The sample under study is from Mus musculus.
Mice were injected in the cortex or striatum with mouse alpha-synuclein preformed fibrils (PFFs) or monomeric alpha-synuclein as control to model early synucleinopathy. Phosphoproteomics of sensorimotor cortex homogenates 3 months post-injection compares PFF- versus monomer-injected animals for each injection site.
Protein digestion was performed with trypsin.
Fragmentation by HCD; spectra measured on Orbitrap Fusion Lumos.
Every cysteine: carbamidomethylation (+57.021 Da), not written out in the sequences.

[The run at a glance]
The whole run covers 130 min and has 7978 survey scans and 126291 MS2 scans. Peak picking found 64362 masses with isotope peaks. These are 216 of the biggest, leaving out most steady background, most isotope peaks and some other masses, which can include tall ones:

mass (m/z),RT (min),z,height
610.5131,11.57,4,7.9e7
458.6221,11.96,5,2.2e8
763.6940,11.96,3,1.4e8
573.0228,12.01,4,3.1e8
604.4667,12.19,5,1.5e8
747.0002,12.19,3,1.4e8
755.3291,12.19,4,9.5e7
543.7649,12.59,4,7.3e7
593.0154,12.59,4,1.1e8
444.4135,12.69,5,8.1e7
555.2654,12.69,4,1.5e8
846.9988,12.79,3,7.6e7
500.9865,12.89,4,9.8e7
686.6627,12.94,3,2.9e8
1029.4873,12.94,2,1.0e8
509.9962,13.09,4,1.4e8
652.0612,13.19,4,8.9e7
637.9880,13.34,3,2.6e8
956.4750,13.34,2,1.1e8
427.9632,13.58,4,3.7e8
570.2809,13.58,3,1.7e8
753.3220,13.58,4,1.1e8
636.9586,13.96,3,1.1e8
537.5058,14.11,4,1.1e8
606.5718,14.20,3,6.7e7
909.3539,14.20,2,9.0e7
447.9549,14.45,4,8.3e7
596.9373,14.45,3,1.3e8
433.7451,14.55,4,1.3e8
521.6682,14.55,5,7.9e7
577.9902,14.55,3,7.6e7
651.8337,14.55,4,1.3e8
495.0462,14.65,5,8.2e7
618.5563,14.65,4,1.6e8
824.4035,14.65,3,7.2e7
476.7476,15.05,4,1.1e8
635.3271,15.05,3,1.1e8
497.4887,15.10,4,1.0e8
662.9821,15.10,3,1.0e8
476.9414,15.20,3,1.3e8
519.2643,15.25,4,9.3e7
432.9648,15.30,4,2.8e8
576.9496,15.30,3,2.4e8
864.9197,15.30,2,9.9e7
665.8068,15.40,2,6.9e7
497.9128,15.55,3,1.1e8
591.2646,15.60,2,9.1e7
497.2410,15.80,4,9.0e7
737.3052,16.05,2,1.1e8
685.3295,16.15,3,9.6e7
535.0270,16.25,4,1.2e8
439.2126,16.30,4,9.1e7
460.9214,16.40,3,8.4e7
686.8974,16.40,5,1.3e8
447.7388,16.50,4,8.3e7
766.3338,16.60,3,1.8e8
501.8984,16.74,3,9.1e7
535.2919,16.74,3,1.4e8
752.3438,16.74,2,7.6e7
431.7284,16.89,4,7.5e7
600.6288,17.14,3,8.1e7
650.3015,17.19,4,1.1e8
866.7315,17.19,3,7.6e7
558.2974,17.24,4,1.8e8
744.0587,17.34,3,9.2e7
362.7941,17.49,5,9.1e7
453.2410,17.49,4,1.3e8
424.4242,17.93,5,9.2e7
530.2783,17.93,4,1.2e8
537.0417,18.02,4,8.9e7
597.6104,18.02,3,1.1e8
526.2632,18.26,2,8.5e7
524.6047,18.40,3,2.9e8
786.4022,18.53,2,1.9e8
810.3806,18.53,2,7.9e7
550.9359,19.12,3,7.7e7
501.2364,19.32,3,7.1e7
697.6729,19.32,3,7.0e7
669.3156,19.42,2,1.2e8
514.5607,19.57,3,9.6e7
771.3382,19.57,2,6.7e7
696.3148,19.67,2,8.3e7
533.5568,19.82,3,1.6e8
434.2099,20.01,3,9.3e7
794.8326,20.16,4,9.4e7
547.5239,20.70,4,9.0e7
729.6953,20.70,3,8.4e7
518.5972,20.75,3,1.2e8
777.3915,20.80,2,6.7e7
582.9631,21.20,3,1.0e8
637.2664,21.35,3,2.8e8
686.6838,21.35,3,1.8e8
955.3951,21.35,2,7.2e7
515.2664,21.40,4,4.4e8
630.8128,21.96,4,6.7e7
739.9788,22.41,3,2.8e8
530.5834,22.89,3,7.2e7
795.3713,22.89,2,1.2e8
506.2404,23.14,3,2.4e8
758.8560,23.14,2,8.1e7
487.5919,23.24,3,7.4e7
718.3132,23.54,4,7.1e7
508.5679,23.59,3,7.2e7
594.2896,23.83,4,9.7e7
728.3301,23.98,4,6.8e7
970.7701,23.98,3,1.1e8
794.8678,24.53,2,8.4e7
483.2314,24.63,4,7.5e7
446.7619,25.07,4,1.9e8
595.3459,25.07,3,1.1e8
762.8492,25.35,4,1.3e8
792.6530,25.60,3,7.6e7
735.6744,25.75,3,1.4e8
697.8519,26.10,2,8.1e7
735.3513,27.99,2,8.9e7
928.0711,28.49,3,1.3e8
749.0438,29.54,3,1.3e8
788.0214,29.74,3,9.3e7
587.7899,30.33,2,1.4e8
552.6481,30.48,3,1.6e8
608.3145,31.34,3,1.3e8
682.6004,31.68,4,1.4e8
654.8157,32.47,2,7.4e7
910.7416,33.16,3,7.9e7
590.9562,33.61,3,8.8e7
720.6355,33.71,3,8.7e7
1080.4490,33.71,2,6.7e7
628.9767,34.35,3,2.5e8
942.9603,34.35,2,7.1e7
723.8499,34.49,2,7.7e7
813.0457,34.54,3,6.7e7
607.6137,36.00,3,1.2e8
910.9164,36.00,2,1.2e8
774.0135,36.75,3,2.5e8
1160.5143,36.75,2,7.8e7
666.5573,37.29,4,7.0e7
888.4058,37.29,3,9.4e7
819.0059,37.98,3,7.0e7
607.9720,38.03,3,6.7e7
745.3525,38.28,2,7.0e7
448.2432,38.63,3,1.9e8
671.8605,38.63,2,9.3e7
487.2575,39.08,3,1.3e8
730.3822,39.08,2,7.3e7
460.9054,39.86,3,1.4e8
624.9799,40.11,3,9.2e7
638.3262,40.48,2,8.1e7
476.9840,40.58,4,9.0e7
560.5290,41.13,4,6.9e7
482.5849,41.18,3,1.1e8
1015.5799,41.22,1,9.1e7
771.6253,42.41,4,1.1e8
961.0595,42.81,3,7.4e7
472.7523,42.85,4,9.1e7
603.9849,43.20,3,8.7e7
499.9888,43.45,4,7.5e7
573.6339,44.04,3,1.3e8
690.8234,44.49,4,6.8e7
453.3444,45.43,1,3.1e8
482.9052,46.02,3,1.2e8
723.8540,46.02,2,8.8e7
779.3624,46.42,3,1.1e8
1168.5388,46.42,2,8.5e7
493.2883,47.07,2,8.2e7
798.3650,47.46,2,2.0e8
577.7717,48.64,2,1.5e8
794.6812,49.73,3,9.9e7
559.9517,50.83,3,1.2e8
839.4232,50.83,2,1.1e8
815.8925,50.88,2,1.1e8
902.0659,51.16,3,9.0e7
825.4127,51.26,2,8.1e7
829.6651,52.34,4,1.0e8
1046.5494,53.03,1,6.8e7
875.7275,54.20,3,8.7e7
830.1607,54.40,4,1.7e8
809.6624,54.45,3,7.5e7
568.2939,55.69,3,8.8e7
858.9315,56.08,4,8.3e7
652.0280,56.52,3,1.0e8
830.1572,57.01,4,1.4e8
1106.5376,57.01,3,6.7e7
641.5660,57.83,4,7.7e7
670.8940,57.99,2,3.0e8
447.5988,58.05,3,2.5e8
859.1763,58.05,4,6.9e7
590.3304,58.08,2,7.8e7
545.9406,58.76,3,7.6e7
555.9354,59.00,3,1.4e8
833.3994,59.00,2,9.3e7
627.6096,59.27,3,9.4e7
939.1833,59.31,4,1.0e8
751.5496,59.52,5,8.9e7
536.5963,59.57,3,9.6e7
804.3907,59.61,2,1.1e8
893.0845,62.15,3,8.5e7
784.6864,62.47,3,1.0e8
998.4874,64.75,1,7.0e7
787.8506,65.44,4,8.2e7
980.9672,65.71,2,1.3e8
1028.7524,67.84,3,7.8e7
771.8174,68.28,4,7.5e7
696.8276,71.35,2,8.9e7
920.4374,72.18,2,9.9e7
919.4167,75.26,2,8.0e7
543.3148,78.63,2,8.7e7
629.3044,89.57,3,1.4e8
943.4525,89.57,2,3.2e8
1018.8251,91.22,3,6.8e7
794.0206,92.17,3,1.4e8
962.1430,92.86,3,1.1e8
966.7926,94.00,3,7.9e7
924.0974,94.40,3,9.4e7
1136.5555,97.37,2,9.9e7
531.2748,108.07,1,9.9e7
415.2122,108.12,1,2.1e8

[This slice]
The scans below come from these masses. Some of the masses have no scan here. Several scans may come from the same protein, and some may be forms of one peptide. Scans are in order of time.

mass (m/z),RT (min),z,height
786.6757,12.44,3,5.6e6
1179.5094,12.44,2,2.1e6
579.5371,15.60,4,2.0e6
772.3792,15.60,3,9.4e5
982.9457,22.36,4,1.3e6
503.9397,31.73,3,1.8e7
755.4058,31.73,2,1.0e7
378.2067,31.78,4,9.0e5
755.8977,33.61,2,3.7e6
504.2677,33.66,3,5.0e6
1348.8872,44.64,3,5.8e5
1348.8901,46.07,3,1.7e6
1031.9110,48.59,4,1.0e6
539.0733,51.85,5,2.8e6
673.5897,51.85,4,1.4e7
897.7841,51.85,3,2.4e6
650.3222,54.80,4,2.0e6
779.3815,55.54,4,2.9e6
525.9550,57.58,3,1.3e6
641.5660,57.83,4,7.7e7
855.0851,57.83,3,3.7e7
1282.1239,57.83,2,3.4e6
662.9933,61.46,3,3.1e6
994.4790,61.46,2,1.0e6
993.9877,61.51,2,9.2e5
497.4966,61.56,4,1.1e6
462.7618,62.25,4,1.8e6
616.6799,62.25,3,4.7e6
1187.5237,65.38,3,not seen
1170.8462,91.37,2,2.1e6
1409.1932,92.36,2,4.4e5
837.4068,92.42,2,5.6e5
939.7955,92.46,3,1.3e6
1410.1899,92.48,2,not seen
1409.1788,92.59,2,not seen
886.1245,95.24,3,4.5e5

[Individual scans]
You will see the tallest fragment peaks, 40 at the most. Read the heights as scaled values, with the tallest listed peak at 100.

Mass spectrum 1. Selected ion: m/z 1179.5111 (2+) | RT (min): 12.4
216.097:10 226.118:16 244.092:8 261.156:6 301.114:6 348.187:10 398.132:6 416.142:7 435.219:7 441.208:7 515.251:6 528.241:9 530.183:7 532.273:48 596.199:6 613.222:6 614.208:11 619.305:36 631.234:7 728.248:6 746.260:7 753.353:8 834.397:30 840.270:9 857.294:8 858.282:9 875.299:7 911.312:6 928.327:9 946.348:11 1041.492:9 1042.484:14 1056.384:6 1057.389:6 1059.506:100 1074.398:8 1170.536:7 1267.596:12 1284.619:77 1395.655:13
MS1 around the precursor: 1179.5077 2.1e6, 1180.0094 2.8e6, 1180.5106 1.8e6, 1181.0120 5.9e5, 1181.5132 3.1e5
Ion assignments:
* 261.156 = y2
* 348.187 = y3
* 435.219 = y4
* 532.273 = y5
* 619.305 = y6
* 834.397 = y8
* 1059.506 = y10
* 1284.619 = y12
* 416.142 = b5
* 530.183 = b6
* 631.234 = b7
* 746.260 = b8
* 875.299 = b9
* 946.348 = b10
* 1074.398 = b11
* 515.251 = y5-NH3
* 1041.492 = y10-H2O
* 1042.484 = y10-NH3
* 1170.536 = y11-NH3
* 1267.596 = y12-NH3
* 1395.655 = y13-NH3
* 398.132 = b5-H2O
* 613.222 = b7-H2O
* 614.208 = b7-NH3
* 728.248 = b8-H2O
* 857.294 = b9-H2O
* 858.282 = b9-NH3
* 928.327 = b10-H2O
* 1056.384 = b11-H2O
* 216.097 = NT internal
* 226.118 = QP internal
* 244.092 = EN internal
* 301.114 = GEN internal
* 441.208 = QPQS internal
* 528.241 = PQSQS internal
* 1057.389 = b11-H2O M+1
Call: DGGGENTDEAQPQPQSQSPSSNK
Assignment confidence: almost certain
From: Serine/threonine-protein phosphatase 2A 56 kDa regulatory subunit (Ppp2r5d, Q7TNL5)

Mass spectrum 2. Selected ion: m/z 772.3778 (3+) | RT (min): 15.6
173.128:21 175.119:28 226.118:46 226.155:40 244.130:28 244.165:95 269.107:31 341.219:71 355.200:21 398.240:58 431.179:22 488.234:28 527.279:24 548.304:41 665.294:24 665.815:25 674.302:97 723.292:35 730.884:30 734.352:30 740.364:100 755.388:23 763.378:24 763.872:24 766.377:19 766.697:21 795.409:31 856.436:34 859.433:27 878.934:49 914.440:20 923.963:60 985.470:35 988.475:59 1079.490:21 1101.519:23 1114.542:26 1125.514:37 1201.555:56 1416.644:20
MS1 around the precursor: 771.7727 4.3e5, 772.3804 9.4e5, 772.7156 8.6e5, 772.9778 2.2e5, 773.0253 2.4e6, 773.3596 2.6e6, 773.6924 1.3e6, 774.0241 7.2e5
Ion assignments:
* 244.165 = y2
* 341.219 = y3
* 398.240 = y4
* 527.279 = y5
* 755.388 = y7
* 856.436 = y8
* 985.470 = y9
* 1114.542 = y10
* 1201.555 = y11
* 878.934 = y16 2+
* 1101.519 = y20 2+
* 431.179 = b4
* 665.815 = b12 2+
* 226.155 = y2-H2O
* 173.128 = a2
* 766.377 = prec-H2O 3+
* 766.697 = prec-NH3 3+
* 244.130 = DK internal
Call: LSDDKPKDSKSEETLDEGPPK
Assignment confidence: almost certain
From: Peptidyl-prolyl cis-trans isomerase FKBP3 (Fkbp3, Q62446)

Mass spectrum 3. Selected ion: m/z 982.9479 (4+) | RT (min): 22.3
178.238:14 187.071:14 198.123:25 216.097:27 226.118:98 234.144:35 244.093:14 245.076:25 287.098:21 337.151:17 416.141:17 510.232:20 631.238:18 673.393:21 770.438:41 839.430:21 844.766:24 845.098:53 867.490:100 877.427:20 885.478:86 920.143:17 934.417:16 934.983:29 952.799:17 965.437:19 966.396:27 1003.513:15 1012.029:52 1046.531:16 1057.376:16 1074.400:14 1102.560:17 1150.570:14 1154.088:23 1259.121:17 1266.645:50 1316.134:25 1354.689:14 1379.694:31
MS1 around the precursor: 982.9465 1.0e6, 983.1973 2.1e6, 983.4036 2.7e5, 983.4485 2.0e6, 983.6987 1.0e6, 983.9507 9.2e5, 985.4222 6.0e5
Relative to scan 1, the neutral mass is about 1570.75 Da heavier. Recurring here: scan 1's b5, b7 and b11.
Ion assignments:
* 234.144 = y2
* 673.393 = y6
* 770.438 = y7
* 867.490 = y8
* 1012.029 = y19 2+
* 877.427 = y24 3+
* 287.098 = b4
* 416.141 = b5
* 631.238 = b7
* 1074.400 = b11
* 1003.513 = y19-NH3 2+
* 1046.531 = y20-H3PO4 2+
* 1150.570 = y21-H2O 2+
* 1154.088 = y22-H3PO4 2+
* 1266.645 = y24-H3PO4 2+
* 1057.376 = b11-NH3
* 187.071 = GE internal
* 198.123 = QP-CO internal
* 216.097 = NT internal
* 226.118 = QP internal
* 244.093 = EN internal
* 245.076 = DE internal
Call: DGGGENTDEAQPQPQSQS(+79.97)PSSNKRPSNSTPPPTQLSK
Assignment confidence: more likely than not
Other contenders: DGGGENTDEAQPQPQS(+79.97)QSPSSNKRPSNSTPPPTQLSK - less likely
From: Serine/threonine-protein phosphatase 2A 56 kDa regulatory subunit (Ppp2r5d, Q7TNL5)

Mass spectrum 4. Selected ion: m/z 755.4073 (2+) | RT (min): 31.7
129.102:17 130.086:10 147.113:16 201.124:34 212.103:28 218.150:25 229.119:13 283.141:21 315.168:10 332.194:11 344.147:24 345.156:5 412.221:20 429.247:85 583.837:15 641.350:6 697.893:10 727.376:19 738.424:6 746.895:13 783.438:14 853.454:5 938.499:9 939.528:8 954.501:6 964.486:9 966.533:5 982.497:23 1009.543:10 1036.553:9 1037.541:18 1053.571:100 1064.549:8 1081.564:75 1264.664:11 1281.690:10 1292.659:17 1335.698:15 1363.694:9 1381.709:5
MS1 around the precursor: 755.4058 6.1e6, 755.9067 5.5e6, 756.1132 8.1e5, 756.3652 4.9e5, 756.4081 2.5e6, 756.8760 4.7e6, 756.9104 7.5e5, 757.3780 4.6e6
Ion assignments:
* 147.113 = y1
* 218.150 = y2
* 332.194 = y3
* 429.247 = y4
* 783.438 = y8
* 583.837 = y11 2+
* 1281.690 = y12
* 641.350 = y12 2+
* 697.893 = y13 2+
* 229.119 = b2
* 344.147 = b3
* 727.376 = b6
* 982.497 = b9
* 1081.564 = b10
* 1292.659 = b12
* 1363.694 = b13
* 129.102 = y1-H2O
* 130.086 = y1-NH3
* 315.168 = y3-NH3
* 412.221 = y4-NH3
* 1036.553 = y10-NH3
* 1264.664 = y12-NH3
* 964.486 = b9-H2O
* 1064.549 = b10-NH3
* 201.124 = a2
* 954.501 = a9
* 1053.571 = a10
* 1335.698 = a13
* 746.895 = prec-NH3 2+
* 212.103 = PN internal
* 283.141 = PNA internal
Call: DLDINRPGTVPNAK
Assignment confidence: almost certain
From: Protein NDRG4 (Ndrg4, Q8BTG7)

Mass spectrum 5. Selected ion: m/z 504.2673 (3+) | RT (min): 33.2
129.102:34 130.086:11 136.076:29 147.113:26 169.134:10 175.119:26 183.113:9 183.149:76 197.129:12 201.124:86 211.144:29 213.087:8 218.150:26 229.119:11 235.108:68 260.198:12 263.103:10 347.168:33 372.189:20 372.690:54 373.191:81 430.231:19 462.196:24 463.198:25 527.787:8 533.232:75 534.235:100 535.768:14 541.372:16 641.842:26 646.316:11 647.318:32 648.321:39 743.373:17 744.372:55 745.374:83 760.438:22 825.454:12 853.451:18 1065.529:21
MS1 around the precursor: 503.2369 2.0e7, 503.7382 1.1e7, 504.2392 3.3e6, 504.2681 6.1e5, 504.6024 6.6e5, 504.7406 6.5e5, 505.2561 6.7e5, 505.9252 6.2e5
Compared with scan 4, the neutral mass is about 0.98 Da heavier. Shared peaks include scan 4's b2, y1 and y2. Shifted by that mass, divided by the ion's charge: that scan's y4 to 430.231, y12 2+ to 641.842.
Ion assignments:
* 147.113 = y1
* 218.150 = y2
* 430.231 = y4
* 527.787 = y10 2+
* 641.842 = y12 2+
* 229.119 = b2
* 129.102 = y1-H2O
* 130.086 = y1-NH3
* 201.124 = a2
Call: DLDINRPGTVPN(+0.98)AK
Assignment confidence: highly likely
From: Protein NDRG4 (Ndrg4, Q8BTG7)

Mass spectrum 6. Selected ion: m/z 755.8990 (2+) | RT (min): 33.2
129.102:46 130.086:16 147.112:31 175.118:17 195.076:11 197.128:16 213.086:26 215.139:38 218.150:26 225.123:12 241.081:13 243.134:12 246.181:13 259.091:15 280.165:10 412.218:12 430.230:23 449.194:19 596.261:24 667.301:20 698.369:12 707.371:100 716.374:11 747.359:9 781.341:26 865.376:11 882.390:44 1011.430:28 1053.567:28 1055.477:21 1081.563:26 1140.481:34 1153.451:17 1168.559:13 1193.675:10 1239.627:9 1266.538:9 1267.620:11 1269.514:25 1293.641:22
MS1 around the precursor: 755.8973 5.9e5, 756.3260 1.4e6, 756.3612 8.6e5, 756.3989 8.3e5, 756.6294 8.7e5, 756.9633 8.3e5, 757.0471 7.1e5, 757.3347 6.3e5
Same neutral mass as scan 5, at another charge and at about the same time. The peaks in common include that scan's y1, y2 and y4.
Ion assignments:
* 147.112 = y1
* 218.150 = y2
* 430.230 = y4
* 1081.563 = b10
* 1293.641 = b12
* 129.102 = y1-H2O
* 130.086 = y1-NH3
* 412.218 = y4-H2O
* 1053.567 = a10
Call: DLDINRPGTVPN(+0.98)AK
Assignment confidence: about even
From: Protein NDRG4 (Ndrg4, Q8BTG7), if the peptide is right

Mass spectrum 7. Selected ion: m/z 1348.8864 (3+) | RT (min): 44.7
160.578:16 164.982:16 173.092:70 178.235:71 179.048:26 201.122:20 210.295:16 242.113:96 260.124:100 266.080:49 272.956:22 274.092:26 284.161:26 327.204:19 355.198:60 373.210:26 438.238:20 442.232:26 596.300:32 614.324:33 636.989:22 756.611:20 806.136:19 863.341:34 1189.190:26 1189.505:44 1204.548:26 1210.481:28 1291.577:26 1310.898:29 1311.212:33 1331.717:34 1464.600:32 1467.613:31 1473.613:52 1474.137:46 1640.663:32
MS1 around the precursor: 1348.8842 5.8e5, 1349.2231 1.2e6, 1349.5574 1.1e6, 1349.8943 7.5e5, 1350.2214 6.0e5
Ion assignments:
* 179.048 = y1
* 266.080 = y2
* 863.341 = y7
* 1210.481 = y22 2+
* 173.092 = b2
* 260.124 = b3
* 373.210 = b4
* 1464.600 = y27-NH3 2+
* 242.113 = b3-H2O
* 355.198 = b4-H2O
* 614.324 = b7-H2O
* 201.122 = SL internal
Call: TASLTSASS(+79.97)VDGSRPQPCAHSDSSEGMGQVNHTMEVSC
Assignment confidence: less likely
Other contenders: TASLTSASSVDGS(+79.97)RPQPCAHSDSSEGMGQVNHTMEVSC - less likely; TASLTSAS(+79.97)SVDGSRPQPCAHSDSSEGMGQVNHTMEVSC - less likely; TASLTS(+79.97)ASSVDGSRPQPCAHSDSSEGMGQVNHTMEVSC - less likely
From: Protein NDRG4 (Ndrg4, Q8BTG7), if the peptide is right

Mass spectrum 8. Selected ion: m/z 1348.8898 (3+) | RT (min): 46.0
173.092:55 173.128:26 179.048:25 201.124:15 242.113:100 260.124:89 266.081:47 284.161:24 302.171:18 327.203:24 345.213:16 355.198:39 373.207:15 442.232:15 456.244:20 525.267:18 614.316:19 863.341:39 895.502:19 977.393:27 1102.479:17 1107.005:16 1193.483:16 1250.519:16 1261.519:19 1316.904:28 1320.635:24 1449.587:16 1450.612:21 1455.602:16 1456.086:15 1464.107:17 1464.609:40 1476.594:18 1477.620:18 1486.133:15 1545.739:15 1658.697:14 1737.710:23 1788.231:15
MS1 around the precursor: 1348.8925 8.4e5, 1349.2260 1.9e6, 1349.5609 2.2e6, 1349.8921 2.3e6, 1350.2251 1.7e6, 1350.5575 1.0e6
Ion assignments:
* 179.048 = y1
* 266.081 = y2
* 863.341 = y7
* 977.393 = y8
* 1261.519 = y11
* 1449.587 = y13
* 173.092 = b2
* 260.124 = b3
* 373.207 = b4
* 1320.635 = b14
* 1545.739 = b16
* 1107.005 = b22 2+
* 1464.107 = y27-H3PO4 2+
* 242.113 = b3-H2O
* 355.198 = b4-H2O
* 456.244 = b5-H2O
* 614.316 = b7-H2O
* 1476.594 = b29-NH3 2+
* 345.213 = a4
* 173.128 = SL-CO internal
* 201.124 = SL internal
* 284.161 = SLT-H2O internal
* 302.171 = SLT internal
* 1464.609 = y27-H3PO4 2+ M+1
Call: TASLTSASSVDGSRPQPCAHSDS(+79.97)SEGMGQVNHTMEVSC
Assignment confidence: about even
Other contenders: TASLTSASSVDGSRPQPCAHSDSS(+79.97)EGMGQVNHTMEVSC - less likely; TASLTSASSVDGSRPQPCAHS(+79.97)DSSEGMGQVNHTMEVSC - less likely
From: Protein NDRG4 (Ndrg4, Q8BTG7)

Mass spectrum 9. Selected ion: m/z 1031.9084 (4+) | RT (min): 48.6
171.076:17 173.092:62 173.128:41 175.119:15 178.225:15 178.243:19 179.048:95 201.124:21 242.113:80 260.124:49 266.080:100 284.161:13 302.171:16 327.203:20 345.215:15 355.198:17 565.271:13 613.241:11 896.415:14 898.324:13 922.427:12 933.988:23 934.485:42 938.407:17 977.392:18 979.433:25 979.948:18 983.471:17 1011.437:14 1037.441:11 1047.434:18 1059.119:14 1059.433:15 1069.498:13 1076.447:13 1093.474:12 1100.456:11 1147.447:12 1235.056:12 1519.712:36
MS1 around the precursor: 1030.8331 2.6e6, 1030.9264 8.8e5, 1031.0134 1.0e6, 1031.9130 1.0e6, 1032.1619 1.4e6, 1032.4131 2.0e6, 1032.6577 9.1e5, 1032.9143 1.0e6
Ion assignments: none
Call: unknown

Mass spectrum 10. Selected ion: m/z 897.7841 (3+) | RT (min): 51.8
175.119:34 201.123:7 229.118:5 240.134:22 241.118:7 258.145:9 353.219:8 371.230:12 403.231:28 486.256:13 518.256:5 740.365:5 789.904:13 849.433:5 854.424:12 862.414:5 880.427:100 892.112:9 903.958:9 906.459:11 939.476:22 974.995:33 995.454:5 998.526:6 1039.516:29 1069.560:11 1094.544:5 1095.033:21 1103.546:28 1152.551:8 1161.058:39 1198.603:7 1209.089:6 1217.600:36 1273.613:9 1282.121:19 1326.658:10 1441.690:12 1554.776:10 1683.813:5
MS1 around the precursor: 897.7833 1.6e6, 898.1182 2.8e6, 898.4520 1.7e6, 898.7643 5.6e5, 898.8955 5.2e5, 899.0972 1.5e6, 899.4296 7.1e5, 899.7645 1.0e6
Ion assignments:
* 175.119 = y1
* 403.231 = y3
* 518.256 = y4
* 880.427 = y7
* 995.454 = y8
* 740.365 = y12 2+
* 789.904 = y13 2+
* 854.424 = y14 2+
* 903.958 = y15 2+
* 939.476 = y16 2+
* 974.995 = y17 2+
* 1039.516 = y18 2+
* 1103.546 = y19 2+
* 1161.058 = y20 2+
* 1217.600 = y21 2+
* 1282.121 = y22 2+
* 258.145 = b2
* 371.230 = b3
* 486.256 = b4
* 906.459 = b16 2+
* 862.414 = y7-H2O
* 1094.544 = y19-H2O 2+
* 1095.033 = y19-NH3 2+
* 1152.551 = y20-NH3 2+
* 1209.089 = y21-NH3 2+
* 1273.613 = y22-NH3 2+
* 240.134 = b2-H2O
* 241.118 = b2-NH3
* 353.219 = b3-H2O
* 892.112 = prec-NH3 3+
* 201.123 = ID-CO internal
* 229.118 = ID internal
Call: KEIDQEAAVEVSQLRDPQHDLDR
Assignment confidence: almost certain
From: Cytochrome b-c1 complex subunit Rieske, mitochondrial (Uqcrfs1, Q9CR68)

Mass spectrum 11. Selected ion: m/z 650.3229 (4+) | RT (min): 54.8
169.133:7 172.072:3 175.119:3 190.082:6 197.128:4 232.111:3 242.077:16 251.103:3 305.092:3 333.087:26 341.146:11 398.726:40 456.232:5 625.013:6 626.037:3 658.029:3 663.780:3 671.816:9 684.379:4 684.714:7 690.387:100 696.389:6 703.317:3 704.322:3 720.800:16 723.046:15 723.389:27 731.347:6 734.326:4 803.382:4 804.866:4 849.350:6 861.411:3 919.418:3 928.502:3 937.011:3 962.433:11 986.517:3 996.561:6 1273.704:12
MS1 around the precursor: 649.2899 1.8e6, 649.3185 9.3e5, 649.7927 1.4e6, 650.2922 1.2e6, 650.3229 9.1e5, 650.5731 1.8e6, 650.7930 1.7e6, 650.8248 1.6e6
Ion assignments:
* 175.119 = y1
* 398.726 = y7 2+
* 723.046 = y19 3+
* 333.087 = b3
* 937.011 = y17-H3PO4 2+
* 305.092 = a3
Call: DGCVPVFQVRPTAPPT(+79.97)PSSRPPR
Assignment confidence: about even
Other contenders: DGCVPVFQVRPT(+79.97)APPTPSSRPPR - less likely
From: XK-related protein 4 (Xkr4, Q5GH67), if the peptide is right

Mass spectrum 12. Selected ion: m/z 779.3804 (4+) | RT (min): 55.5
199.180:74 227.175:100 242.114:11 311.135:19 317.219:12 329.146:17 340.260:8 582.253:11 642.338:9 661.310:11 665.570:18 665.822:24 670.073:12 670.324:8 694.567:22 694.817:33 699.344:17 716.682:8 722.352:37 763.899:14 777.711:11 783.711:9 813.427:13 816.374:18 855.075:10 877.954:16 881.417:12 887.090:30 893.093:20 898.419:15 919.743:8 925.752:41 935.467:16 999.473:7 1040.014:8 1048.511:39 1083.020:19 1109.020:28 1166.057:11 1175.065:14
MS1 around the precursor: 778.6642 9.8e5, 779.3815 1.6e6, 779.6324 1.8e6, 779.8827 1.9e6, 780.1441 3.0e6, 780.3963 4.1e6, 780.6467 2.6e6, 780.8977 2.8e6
Ion assignments:
* 317.219 = y3
* 642.338 = y12 2+
* 763.899 = y14 2+
* 813.427 = y15 2+
* 877.954 = y16 2+
* 935.467 = y17 2+
* 1048.511 = y19 2+
* 699.344 = y19 3+
* 816.374 = y22 3+
* 925.752 = y26 3+
* 694.567 = y26 4+
* 227.175 = b2
* 340.260 = b3
* 1083.020 = y20-H3PO4 2+
* 1175.065 = y22-H3PO4 2+
* 199.180 = a2
* 242.114 = PGS internal
* 329.146 = PGSS internal
* 694.817 = y26 4+ M+1
Call: LLLPGSSPSS(+79.97)PEDEVKDREGEVTASHGLK
Assignment confidence: more likely than not
From: Protein furry homolog (Fry, E9Q8I9), if the peptide is right

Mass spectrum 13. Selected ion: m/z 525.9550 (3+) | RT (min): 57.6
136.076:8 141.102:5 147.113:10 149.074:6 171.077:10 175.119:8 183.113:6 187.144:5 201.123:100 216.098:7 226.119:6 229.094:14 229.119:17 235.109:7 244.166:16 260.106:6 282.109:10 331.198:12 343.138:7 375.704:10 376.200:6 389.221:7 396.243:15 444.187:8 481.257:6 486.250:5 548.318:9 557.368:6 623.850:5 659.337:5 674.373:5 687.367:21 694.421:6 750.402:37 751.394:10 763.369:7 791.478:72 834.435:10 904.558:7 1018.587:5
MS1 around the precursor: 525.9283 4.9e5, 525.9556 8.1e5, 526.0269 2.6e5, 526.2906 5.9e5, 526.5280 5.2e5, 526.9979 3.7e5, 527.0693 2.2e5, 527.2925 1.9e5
Ion assignments:
* 147.113 = y1
* 244.166 = y2
* 331.198 = y3
* 557.368 = y5
* 694.421 = y6
* 791.478 = y7
* 396.243 = y7 2+
* 904.558 = y8
* 623.850 = y11 2+
* 674.373 = y12 2+
* 229.119 = b2
* 201.123 = a2
* 216.098 = TN internal
* 229.094 = NN internal
* 343.138 = NNN internal
* 444.187 = TNNN internal
* 548.318 = PHLLS internal
Call: DLTNNNIPHLLSPK
Assignment confidence: almost certain
From: Cyclin-dependent kinase-like 5 (Cdkl5, Q3UTQ8)

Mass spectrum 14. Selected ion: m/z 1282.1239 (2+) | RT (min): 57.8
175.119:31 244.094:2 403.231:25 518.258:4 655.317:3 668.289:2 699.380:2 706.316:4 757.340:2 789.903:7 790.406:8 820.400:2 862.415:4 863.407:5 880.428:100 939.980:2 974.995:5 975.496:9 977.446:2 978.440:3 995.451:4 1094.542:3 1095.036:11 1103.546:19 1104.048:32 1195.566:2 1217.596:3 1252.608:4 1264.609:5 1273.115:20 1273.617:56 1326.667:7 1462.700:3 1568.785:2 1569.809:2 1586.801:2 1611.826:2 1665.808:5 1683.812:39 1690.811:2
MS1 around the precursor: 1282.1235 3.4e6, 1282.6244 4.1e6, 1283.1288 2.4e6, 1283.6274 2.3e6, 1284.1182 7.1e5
Against scan 10, this peptide measures about 128.10 Da lighter. The peaks in common include scan 10's y3, y4, y7, y8, y13 2+, y17 2+, y19 2+ and y21 2+.
Ion assignments:
* 175.119 = y1
* 403.231 = y3
* 518.258 = y4
* 655.317 = y5
* 880.428 = y7
* 995.451 = y8
* 789.903 = y13 2+
* 974.995 = y17 2+
* 1103.546 = y19 2+
* 1217.596 = y21 2+
* 757.340 = b7
* 1568.785 = b14
* 1683.812 = b15
* 862.415 = y7-H2O
* 863.407 = y7-NH3
* 977.446 = y8-H2O
* 978.440 = y8-NH3
* 1462.700 = y12-NH3
* 1690.811 = y14-NH3
* 1094.542 = y19-H2O 2+
* 1095.036 = y19-NH3 2+
* 668.289 = b6-H2O
* 1665.808 = b15-H2O
* 1273.115 = prec-H2O 2+
* 1273.617 = prec-NH3 2+
* 244.094 = DQ internal
* 706.316 = PQHDLD internal
* 790.406 = y13 2+ M+1
* 975.496 = y17 2+ M+1
* 1104.048 = y19 2+ M+1
Call: EIDQEAAVEVSQLRDPQHDLDR
Assignment confidence: almost certain
From: Cytochrome b-c1 complex subunit Rieske, mitochondrial (Uqcrfs1, Q9CR68)

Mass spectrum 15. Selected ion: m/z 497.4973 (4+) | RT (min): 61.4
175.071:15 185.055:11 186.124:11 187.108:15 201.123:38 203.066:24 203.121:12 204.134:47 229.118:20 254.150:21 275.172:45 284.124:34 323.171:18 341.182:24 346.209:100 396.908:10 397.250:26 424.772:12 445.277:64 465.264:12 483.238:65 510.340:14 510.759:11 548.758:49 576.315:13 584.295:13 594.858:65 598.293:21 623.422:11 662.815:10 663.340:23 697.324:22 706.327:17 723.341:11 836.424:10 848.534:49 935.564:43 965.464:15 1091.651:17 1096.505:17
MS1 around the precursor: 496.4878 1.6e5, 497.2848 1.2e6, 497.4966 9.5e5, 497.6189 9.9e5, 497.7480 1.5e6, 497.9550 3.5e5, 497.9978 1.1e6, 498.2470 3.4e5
Ion assignments:
* 204.134 = y2
* 275.172 = y3
* 346.209 = y4
* 445.277 = y5
* 576.315 = y6
* 229.118 = b2
* 723.341 = b6
* 836.424 = b7
* 965.464 = b8
* 483.238 = b8 2+
* 1096.505 = b9
* 548.758 = b9 2+
* 598.293 = b10 2+
* 662.815 = b11 2+
* 706.327 = b12 2+
* 186.124 = y2-H2O
* 187.108 = y2-NH3
* 323.171 = y7-H2O 2+
* 697.324 = b12-H2O 2+
* 201.123 = a2
Call: DLNKDHIEMVESMVAAGK
Assignment confidence: almost certain
From: Adenosine 5'-monophosphoramidase HINT3 (Hint3, Q9CPS6)
Apparently also in the isolation window: DSVPGVSPQLLHIK, 3+, precursor 497.29. Ions: b2 203.066, y4 510.340, y5 623.422, y7 848.534, y8 935.564, y10 1091.651

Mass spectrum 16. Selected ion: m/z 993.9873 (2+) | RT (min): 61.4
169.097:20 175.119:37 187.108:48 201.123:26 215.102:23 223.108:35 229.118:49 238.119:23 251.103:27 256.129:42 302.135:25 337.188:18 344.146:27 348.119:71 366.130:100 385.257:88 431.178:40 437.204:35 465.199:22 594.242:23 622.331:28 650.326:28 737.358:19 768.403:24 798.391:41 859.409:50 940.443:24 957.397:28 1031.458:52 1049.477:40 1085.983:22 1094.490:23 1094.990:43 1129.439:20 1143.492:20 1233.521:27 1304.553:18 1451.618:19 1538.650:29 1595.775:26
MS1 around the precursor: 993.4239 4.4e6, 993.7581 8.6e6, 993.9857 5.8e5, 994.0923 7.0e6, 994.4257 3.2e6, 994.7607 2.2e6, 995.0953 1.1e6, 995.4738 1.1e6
Ion assignments:
* 229.118 = b2
* 187.108 = y2-NH3
* 201.123 = a2
Call: DLNKDHIEMVESMVAAGK
Assignment confidence: about even
From: Adenosine 5'-monophosphoramidase HINT3 (Hint3, Q9CPS6), if the peptide is right

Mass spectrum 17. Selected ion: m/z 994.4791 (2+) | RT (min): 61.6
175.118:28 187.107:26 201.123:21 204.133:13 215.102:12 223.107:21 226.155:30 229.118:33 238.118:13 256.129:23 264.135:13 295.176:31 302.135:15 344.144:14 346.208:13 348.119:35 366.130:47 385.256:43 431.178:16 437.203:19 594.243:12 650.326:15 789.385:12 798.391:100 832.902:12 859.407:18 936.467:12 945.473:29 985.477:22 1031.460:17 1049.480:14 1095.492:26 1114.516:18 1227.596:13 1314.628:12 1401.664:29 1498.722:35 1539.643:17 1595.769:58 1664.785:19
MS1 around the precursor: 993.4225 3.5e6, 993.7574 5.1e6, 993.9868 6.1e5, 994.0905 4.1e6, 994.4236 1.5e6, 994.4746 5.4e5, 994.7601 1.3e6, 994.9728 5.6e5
Ion assignments:
* 204.133 = y2
* 346.208 = y4
* 229.118 = b2
* 344.144 = b3
* 187.107 = y2-NH3
* 201.123 = a2
* 985.477 = prec-H2O 2+
* 348.119 = ESM internal
Call: DLN(+0.98)KDHIEMVESMVAAGK
Assignment confidence: about even
From: Adenosine 5'-monophosphoramidase HINT3 (Hint3, Q9CPS6), if the peptide is right

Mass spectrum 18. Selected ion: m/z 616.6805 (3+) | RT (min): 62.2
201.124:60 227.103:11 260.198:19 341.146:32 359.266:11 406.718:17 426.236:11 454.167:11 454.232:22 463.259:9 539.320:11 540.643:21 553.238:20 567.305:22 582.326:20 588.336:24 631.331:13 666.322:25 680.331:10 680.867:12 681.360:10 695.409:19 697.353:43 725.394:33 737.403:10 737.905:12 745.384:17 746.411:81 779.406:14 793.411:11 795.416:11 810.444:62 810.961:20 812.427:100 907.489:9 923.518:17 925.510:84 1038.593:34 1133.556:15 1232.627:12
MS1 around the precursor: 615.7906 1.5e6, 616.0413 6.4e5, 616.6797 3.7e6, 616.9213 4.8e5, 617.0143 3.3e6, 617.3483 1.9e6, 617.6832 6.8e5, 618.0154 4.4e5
Ion assignments:
* 260.198 = y2
* 359.266 = y3
* 588.336 = y5
* 725.394 = y6
* 812.427 = y7
* 406.718 = y7 2+
* 925.510 = y8
* 463.259 = y8 2+
* 1038.593 = y9
* 746.411 = y13 2+
* 540.643 = y14 3+
* 697.353 = b6
* 810.444 = b7
* 923.518 = b8
* 745.384 = b13 2+
* 737.403 = y13-H2O 2+
* 737.905 = y13-NH3 2+
* 680.331 = b6-NH3
* 793.411 = b7-NH3
* 201.124 = a2
* 227.103 = PE internal
* 341.146 = PEN internal
* 454.167 = SHND internal
* 454.232 = PENL internal
Call: DIKPENLLISHNDVLK
Assignment confidence: almost certain
From: Cyclin-dependent kinase-like 5 (Cdkl5, Q3UTQ8)

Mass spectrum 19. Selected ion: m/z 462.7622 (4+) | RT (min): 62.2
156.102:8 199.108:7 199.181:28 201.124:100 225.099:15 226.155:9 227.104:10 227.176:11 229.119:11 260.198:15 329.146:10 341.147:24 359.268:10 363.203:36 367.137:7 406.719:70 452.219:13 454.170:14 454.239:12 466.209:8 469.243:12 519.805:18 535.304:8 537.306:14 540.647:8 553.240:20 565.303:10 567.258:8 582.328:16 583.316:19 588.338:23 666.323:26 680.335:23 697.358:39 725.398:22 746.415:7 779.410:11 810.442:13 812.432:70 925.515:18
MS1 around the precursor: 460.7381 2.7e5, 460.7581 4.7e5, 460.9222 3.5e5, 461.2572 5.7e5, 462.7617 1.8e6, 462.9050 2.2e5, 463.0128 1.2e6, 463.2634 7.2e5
The same neutral mass as scan 18, in a different charge state and at about the same time. The peaks in common include scan 18's y3, y5, y6, y7, y7 2+, y8, y13 2+ and y14 3+.
Ion assignments:
* 260.198 = y2
* 359.268 = y3
* 588.338 = y5
* 725.398 = y6
* 363.203 = y6 2+
* 812.432 = y7
* 406.719 = y7 2+
* 925.515 = y8
* 519.805 = y9 2+
* 746.415 = y13 2+
* 540.647 = y14 3+
* 229.119 = b2
* 583.316 = b5
* 697.358 = b6
* 810.442 = b7
* 565.303 = b5-H2O
* 680.335 = b6-NH3
* 201.124 = a2
* 199.108 = PE-CO internal
* 199.181 = LL-CO internal
* 225.099 = SH internal
* 226.155 = KP internal
* 227.104 = PE internal
* 227.176 = LL internal
* 329.146 = NDV internal
* 341.147 = PEN internal
* 367.137 = HND internal
* 454.170 = SHND internal
* 466.209 = HNDV internal
* 469.243 = KPEN internal
Call: DIKPENLLISHNDVLK
Assignment confidence: almost certain
From: Cyclin-dependent kinase-like 5 (Cdkl5, Q3UTQ8)

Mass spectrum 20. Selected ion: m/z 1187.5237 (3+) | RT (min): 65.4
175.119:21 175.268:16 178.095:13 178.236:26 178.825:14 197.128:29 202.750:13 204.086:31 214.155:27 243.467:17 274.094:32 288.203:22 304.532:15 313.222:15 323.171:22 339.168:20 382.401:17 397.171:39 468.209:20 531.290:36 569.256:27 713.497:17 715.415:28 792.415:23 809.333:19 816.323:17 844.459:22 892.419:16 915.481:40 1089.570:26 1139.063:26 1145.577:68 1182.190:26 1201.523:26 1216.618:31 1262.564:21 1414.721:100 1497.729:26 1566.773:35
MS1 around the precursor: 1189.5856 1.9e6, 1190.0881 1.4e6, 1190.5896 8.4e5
Ion assignments:
* 175.119 = y1
* 288.203 = y2
* 531.290 = y5
* 715.415 = y7
* 844.459 = y8
* 915.481 = y9
* 1145.577 = y11
* 1216.618 = y12
* 1414.721 = y14
* 339.168 = b3-H2O
* 397.171 = b4-NH3
* 468.209 = b5-NH3
* 214.155 = a2
Call: QIN(+0.98)GAT(+79.97)CSIEEEKESEASTPTATEAEALGGELR with an M+1 precursor
Assignment confidence: highly likely
From: FERM domain-containing protein 5 (Frmd5, Q6P5H6)

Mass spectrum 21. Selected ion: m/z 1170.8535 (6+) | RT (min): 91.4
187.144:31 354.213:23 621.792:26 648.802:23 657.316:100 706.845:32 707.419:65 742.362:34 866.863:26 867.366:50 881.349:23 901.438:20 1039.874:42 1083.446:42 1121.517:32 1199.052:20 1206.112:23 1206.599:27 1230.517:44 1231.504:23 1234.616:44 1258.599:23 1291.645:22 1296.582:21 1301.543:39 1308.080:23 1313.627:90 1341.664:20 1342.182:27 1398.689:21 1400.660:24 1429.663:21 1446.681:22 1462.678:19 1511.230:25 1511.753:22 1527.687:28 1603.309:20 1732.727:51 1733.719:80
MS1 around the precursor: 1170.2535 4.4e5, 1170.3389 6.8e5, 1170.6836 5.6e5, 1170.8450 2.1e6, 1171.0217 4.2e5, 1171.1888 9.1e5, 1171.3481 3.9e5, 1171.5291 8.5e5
Ion assignments: none
Call: unidentified

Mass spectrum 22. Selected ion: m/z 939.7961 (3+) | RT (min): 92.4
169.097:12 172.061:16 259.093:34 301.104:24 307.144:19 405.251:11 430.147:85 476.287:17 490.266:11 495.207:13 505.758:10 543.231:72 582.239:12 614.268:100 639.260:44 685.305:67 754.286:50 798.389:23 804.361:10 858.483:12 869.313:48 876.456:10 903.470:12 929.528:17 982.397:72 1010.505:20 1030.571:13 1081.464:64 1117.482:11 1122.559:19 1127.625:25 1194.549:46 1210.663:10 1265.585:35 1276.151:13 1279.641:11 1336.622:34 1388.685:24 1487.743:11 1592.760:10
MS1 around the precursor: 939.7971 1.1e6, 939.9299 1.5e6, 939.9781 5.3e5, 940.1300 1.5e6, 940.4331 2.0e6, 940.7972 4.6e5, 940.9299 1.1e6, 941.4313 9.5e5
Ion assignments:
* 858.483 = y7
* 929.528 = y8
* 1030.571 = y9
* 1127.625 = y10
* 169.097 = b2
* 476.287 = b5
* 1279.641 = b12
* 1210.663 = y11-H3PO4
* 1122.559 = y20-H3PO4 2+
* 1276.151 = y23-H3PO4 2+
* 1592.760 = b15-H3PO4
Call: APPPLPPVYSMETET(+79.97)PTAEDIQLLK
Assignment confidence: more likely than not
Other contenders: APPPLPPVYSMET(+79.97)ETPTAEDIQLLK - less likely
From: Serine/threonine-protein phosphatase 2A 56 kDa regulatory subunit (Ppp2r5d, Q7TNL5)
Apparently also in the isolation window: DFKVDQEIMNIIQER, 2+, precursor 939.48. Ions: b4 490.266, y7 903.470, y11 1388.685, y12 1487.743

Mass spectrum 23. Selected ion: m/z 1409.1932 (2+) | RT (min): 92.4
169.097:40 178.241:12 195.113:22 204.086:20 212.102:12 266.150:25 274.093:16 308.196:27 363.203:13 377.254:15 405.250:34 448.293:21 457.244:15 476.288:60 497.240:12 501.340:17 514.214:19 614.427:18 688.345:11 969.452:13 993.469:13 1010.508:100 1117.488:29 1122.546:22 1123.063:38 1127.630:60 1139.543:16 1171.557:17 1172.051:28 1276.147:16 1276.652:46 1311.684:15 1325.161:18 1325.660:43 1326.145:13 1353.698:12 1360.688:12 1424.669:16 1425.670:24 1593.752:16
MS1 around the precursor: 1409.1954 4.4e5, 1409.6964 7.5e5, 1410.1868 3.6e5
Ion assignments:
* 501.340 = y4
* 614.427 = y5
* 1127.630 = y10
* 1171.557 = y20 2+
* 1325.161 = y23 2+
* 169.097 = b2
* 266.150 = b3
* 363.203 = b4
* 476.288 = b5
* 1122.546 = y20-H3PO4 2+
* 1276.147 = y23-H3PO4 2+
* 448.293 = a5
* 308.196 = PPL internal
* 405.250 = PPPL internal
* 457.244 = PPVY internal
* 514.214 = PTAED internal
* 1172.051 = y20 2+ M+1
* 1276.652 = y23-H3PO4 2+ M+1
* 1325.660 = y23 2+ M+1
Call: APPPLPPVYSMETET(+79.97)PTAEDIQLLK
Assignment confidence: more likely than not
Other contenders: APPPLPPVYSMET(+79.97)ETPTAEDIQLLK - less likely; APPPLPPVYS(+79.97)METETPTAEDIQLLK - less likely
From: Serine/threonine-protein phosphatase 2A 56 kDa regulatory subunit (Ppp2r5d, Q7TNL5)

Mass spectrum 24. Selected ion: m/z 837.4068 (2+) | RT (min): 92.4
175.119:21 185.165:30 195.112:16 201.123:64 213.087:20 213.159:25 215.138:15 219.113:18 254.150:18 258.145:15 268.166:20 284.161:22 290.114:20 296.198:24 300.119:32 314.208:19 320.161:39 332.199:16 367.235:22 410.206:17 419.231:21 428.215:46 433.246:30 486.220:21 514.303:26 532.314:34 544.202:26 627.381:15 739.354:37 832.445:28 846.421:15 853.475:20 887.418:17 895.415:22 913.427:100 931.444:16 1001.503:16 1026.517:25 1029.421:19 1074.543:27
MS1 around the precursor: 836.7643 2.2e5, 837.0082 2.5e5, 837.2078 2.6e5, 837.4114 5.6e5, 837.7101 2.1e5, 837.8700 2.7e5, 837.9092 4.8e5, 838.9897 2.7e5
Ion assignments:
* 544.202 = y5
* 1029.421 = y10
* 213.159 = b2
* 314.208 = b3
* 532.314 = b5
* 201.123 = y2-H3PO4
* 931.444 = y10-H3PO4
* 296.198 = b3-H2O
* 367.235 = b4-H2O
* 514.303 = b5-H2O
* 627.381 = b6-H2O
* 185.165 = a2
* 300.119 = PDS internal
* 320.161 = TAF internal
* 332.199 = AFL internal
* 433.246 = LTAF internal
* 486.220 = PDSSV internal
Call: VLTAFLPDSSVSGTS(+79.97)L
Assignment confidence: more likely than not
Other contenders: VLTAFLPDSSVS(+79.97)GTSL - less likely; VLTAFLPDSSVSGT(+79.97)SL - less likely
From: Protein furry homolog (Fry, E9Q8I9)

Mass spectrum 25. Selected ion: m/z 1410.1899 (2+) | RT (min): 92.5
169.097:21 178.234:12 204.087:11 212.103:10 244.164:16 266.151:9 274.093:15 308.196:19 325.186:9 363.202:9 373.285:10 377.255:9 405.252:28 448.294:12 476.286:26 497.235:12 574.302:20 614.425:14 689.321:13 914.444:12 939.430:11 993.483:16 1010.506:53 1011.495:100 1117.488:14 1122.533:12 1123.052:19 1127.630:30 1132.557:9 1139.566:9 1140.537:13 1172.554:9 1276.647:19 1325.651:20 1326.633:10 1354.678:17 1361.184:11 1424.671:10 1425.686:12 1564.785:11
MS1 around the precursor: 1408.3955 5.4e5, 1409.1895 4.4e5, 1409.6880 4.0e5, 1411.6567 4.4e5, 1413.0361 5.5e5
Ion assignments:
* 373.285 = y3
* 614.425 = y5
* 1127.630 = y10
* 169.097 = b2
* 266.151 = b3
* 363.202 = b4
* 476.286 = b5
* 448.294 = a5
Call: APPPLPPVYSMETET(+79.97)PTAEDIQLLK with an M+2 precursor
Assignment confidence: about even
Other contenders: APPPLPPVYSMET(+79.97)ETPTAEDIQLLK with an M+2 precursor - less likely; APPPLPPVY(+79.97)SMETETPTAEDIQLLK with an M+2 precursor - less likely; APPPLPPVYS(+79.97)METETPTAEDIQLLK with an M+2 precursor - less likely
From: Serine/threonine-protein phosphatase 2A 56 kDa regulatory subunit (Ppp2r5d, Q7TNL5)

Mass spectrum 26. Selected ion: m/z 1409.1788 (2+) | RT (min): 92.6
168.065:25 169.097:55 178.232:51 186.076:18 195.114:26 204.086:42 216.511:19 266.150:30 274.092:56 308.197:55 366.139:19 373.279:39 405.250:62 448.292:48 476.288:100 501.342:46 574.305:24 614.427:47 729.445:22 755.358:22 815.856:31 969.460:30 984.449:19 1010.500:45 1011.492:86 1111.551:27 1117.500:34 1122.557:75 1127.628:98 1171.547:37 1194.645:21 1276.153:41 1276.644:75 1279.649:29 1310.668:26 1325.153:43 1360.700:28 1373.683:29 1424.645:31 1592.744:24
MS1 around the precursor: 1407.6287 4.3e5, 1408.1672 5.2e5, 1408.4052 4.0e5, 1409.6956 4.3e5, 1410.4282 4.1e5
Ion assignments:
* 373.279 = y3
* 501.342 = y4
* 614.427 = y5
* 729.445 = y6
* 1127.628 = y10
* 1171.547 = y20 2+
* 1325.153 = y23 2+
* 1373.683 = y24 2+
* 169.097 = b2
* 266.150 = b3
* 476.288 = b5
* 1279.649 = b12
* 1122.557 = y20-H3PO4 2+
* 1276.153 = y23-H3PO4 2+
* 1592.744 = b15-H3PO4
* 448.292 = a5
* 195.114 = PP internal
* 308.197 = PPL internal
* 405.250 = PPPL internal
* 1276.644 = y23-H3PO4 2+ M+1
Call: APPPLPPVYSMETET(+79.97)PTAEDIQLLK
Assignment confidence: more likely than not
Other contenders: APPPLPPVYSMET(+79.97)ETPTAEDIQLLK - less likely
From: Serine/threonine-protein phosphatase 2A 56 kDa regulatory subunit (Ppp2r5d, Q7TNL5)

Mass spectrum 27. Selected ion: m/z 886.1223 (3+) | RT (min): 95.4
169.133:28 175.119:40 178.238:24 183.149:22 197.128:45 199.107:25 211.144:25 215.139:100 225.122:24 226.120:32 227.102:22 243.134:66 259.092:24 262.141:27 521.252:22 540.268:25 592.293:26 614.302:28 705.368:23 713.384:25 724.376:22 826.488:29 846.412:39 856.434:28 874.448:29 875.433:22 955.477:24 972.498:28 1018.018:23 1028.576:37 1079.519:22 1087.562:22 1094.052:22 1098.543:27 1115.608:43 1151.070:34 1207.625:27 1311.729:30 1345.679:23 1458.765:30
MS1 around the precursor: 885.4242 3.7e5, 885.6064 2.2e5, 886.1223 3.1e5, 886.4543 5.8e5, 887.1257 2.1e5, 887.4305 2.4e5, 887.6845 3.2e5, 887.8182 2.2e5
Ion assignments:
* 262.141 = y2
* 846.412 = y7
* 1345.679 = y11
* 1458.765 = y12
* 1094.052 = y18 2+
* 1151.070 = y19 2+
* 1207.625 = y20 2+
* 243.134 = b2
* 225.122 = b2-H2O
* 215.139 = a2
Call: ELINN(+0.98)ELSHFLEEIKEQEVVDK
Assignment confidence: about even
Other contenders: ELINNELSHFLEEIKEQEVVDK with an M+1 precursor - less likely; ELIN(+0.98)NELSHFLEEIKEQEVVDK - less likely
From: Protein S100-B (S100b, P50114), if the peptide is right

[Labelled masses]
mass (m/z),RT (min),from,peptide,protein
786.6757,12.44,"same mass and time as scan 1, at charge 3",DGGGENTDEAQPQPQSQSPSSNK,Ppp2r5d
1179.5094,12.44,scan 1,DGGGENTDEAQPQPQSQSPSSNK,Ppp2r5d
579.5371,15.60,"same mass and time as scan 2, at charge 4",LSDDKPKDSKSEETLDEGPPK,Fkbp3
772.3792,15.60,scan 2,LSDDKPKDSKSEETLDEGPPK,Fkbp3
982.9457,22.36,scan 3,DGGGENTDEAQPQPQSQS(+79.97)PSSNKRPSNSTPPPTQLSK (site uncertain),Ppp2r5d
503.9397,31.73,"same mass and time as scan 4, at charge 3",DLDINRPGTVPNAK,Ndrg4
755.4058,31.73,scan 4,DLDINRPGTVPNAK,Ndrg4
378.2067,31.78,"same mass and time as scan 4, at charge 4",DLDINRPGTVPNAK,Ndrg4
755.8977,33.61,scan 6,DLDINRPGTVPN(+0.98)AK (uncertain),"Ndrg4, if the peptide is right"
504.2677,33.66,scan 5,DLDINRPGTVPN(+0.98)AK,Ndrg4
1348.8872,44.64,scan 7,TASLTSASS(+79.97)VDGSRPQPCAHSDSSEGMGQVNHTMEVSC (only a guess),"Ndrg4, if the peptide is right"
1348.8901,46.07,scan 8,TASLTSASSVDGSRPQPCAHSDS(+79.97)SEGMGQVNHTMEVSC (site uncertain),Ndrg4
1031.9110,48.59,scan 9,not assigned,-
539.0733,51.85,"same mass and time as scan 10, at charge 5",KEIDQEAAVEVSQLRDPQHDLDR,Uqcrfs1
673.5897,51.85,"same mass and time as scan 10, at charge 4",KEIDQEAAVEVSQLRDPQHDLDR,Uqcrfs1
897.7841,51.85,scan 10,KEIDQEAAVEVSQLRDPQHDLDR,Uqcrfs1
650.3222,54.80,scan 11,DGCVPVFQVRPTAPPT(+79.97)PSSRPPR (only a guess),"Xkr4, if the peptide is right"
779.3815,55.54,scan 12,LLLPGSSPSS(+79.97)PEDEVKDREGEVTASHGLK (uncertain),"Fry, if the peptide is right"
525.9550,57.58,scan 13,DLTNNNIPHLLSPK,Cdkl5
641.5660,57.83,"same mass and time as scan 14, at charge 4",EIDQEAAVEVSQLRDPQHDLDR,Uqcrfs1
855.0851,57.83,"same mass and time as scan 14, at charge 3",EIDQEAAVEVSQLRDPQHDLDR,Uqcrfs1
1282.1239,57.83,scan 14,EIDQEAAVEVSQLRDPQHDLDR,Uqcrfs1
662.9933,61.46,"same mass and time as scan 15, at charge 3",DLNKDHIEMVESMVAAGK,Hint3
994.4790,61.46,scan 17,DLN(+0.98)KDHIEMVESMVAAGK (only a guess),"Hint3, if the peptide is right"
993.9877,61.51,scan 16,DLNKDHIEMVESMVAAGK (only a guess),"Hint3, if the peptide is right"
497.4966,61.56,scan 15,DLNKDHIEMVESMVAAGK,Hint3
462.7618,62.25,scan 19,DIKPENLLISHNDVLK,Cdkl5
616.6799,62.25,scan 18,DIKPENLLISHNDVLK,Cdkl5
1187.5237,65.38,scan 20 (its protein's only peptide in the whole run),QIN(+0.98)GAT(+79.97)CSIEEEKESEASTPTATEAEALGGELR with an M+1 precursor,Frmd5 (rests on one peptide)
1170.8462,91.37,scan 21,not assigned,-
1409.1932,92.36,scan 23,APPPLPPVYSMETET(+79.97)PTAEDIQLLK (site uncertain),Ppp2r5d
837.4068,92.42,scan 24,VLTAFLPDSSVSGTS(+79.97)L (site uncertain),Fry
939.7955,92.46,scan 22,APPPLPPVYSMETET(+79.97)PTAEDIQLLK (site uncertain),Ppp2r5d
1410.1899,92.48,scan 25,APPPLPPVYSMETET(+79.97)PTAEDIQLLK with an M+2 precursor (site uncertain),Ppp2r5d
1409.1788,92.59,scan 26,APPPLPPVYSMETET(+79.97)PTAEDIQLLK (site uncertain),Ppp2r5d
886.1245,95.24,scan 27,ELINN(+0.98)ELSHFLEEIKEQEVVDK (only a guess),"S100b, if the peptide is right"

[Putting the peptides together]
- Scans 1, 3, 22, 23, 25 and 26: 3 peptides of Serine/threonine-protein phosphatase 2A 56 kDa regulatory subunit (Ppp2r5d, Q7TNL5). These scans cover residues 28-64 and 517-541 of its 595 residues.
- Scans 4, 5 and 8: 2 peptides of Protein NDRG4 (Ndrg4, Q8BTG7). These scans cover residues 210-223 and 315-352 of its 352 residues. Scans 6 and 7 may belong here too.
- Scans 10 and 14: 2 peptides of Cytochrome b-c1 complex subunit Rieske, mitochondrial (Uqcrfs1, Q9CR68). These scans cover residues 182-204 of its 274 residues.
- Scans 13, 18 and 19: 2 peptides of Cyclin-dependent kinase-like 5 (Cdkl5, Q3UTQ8). These scans cover residues 135-150 and 396-409 of its 938 residues.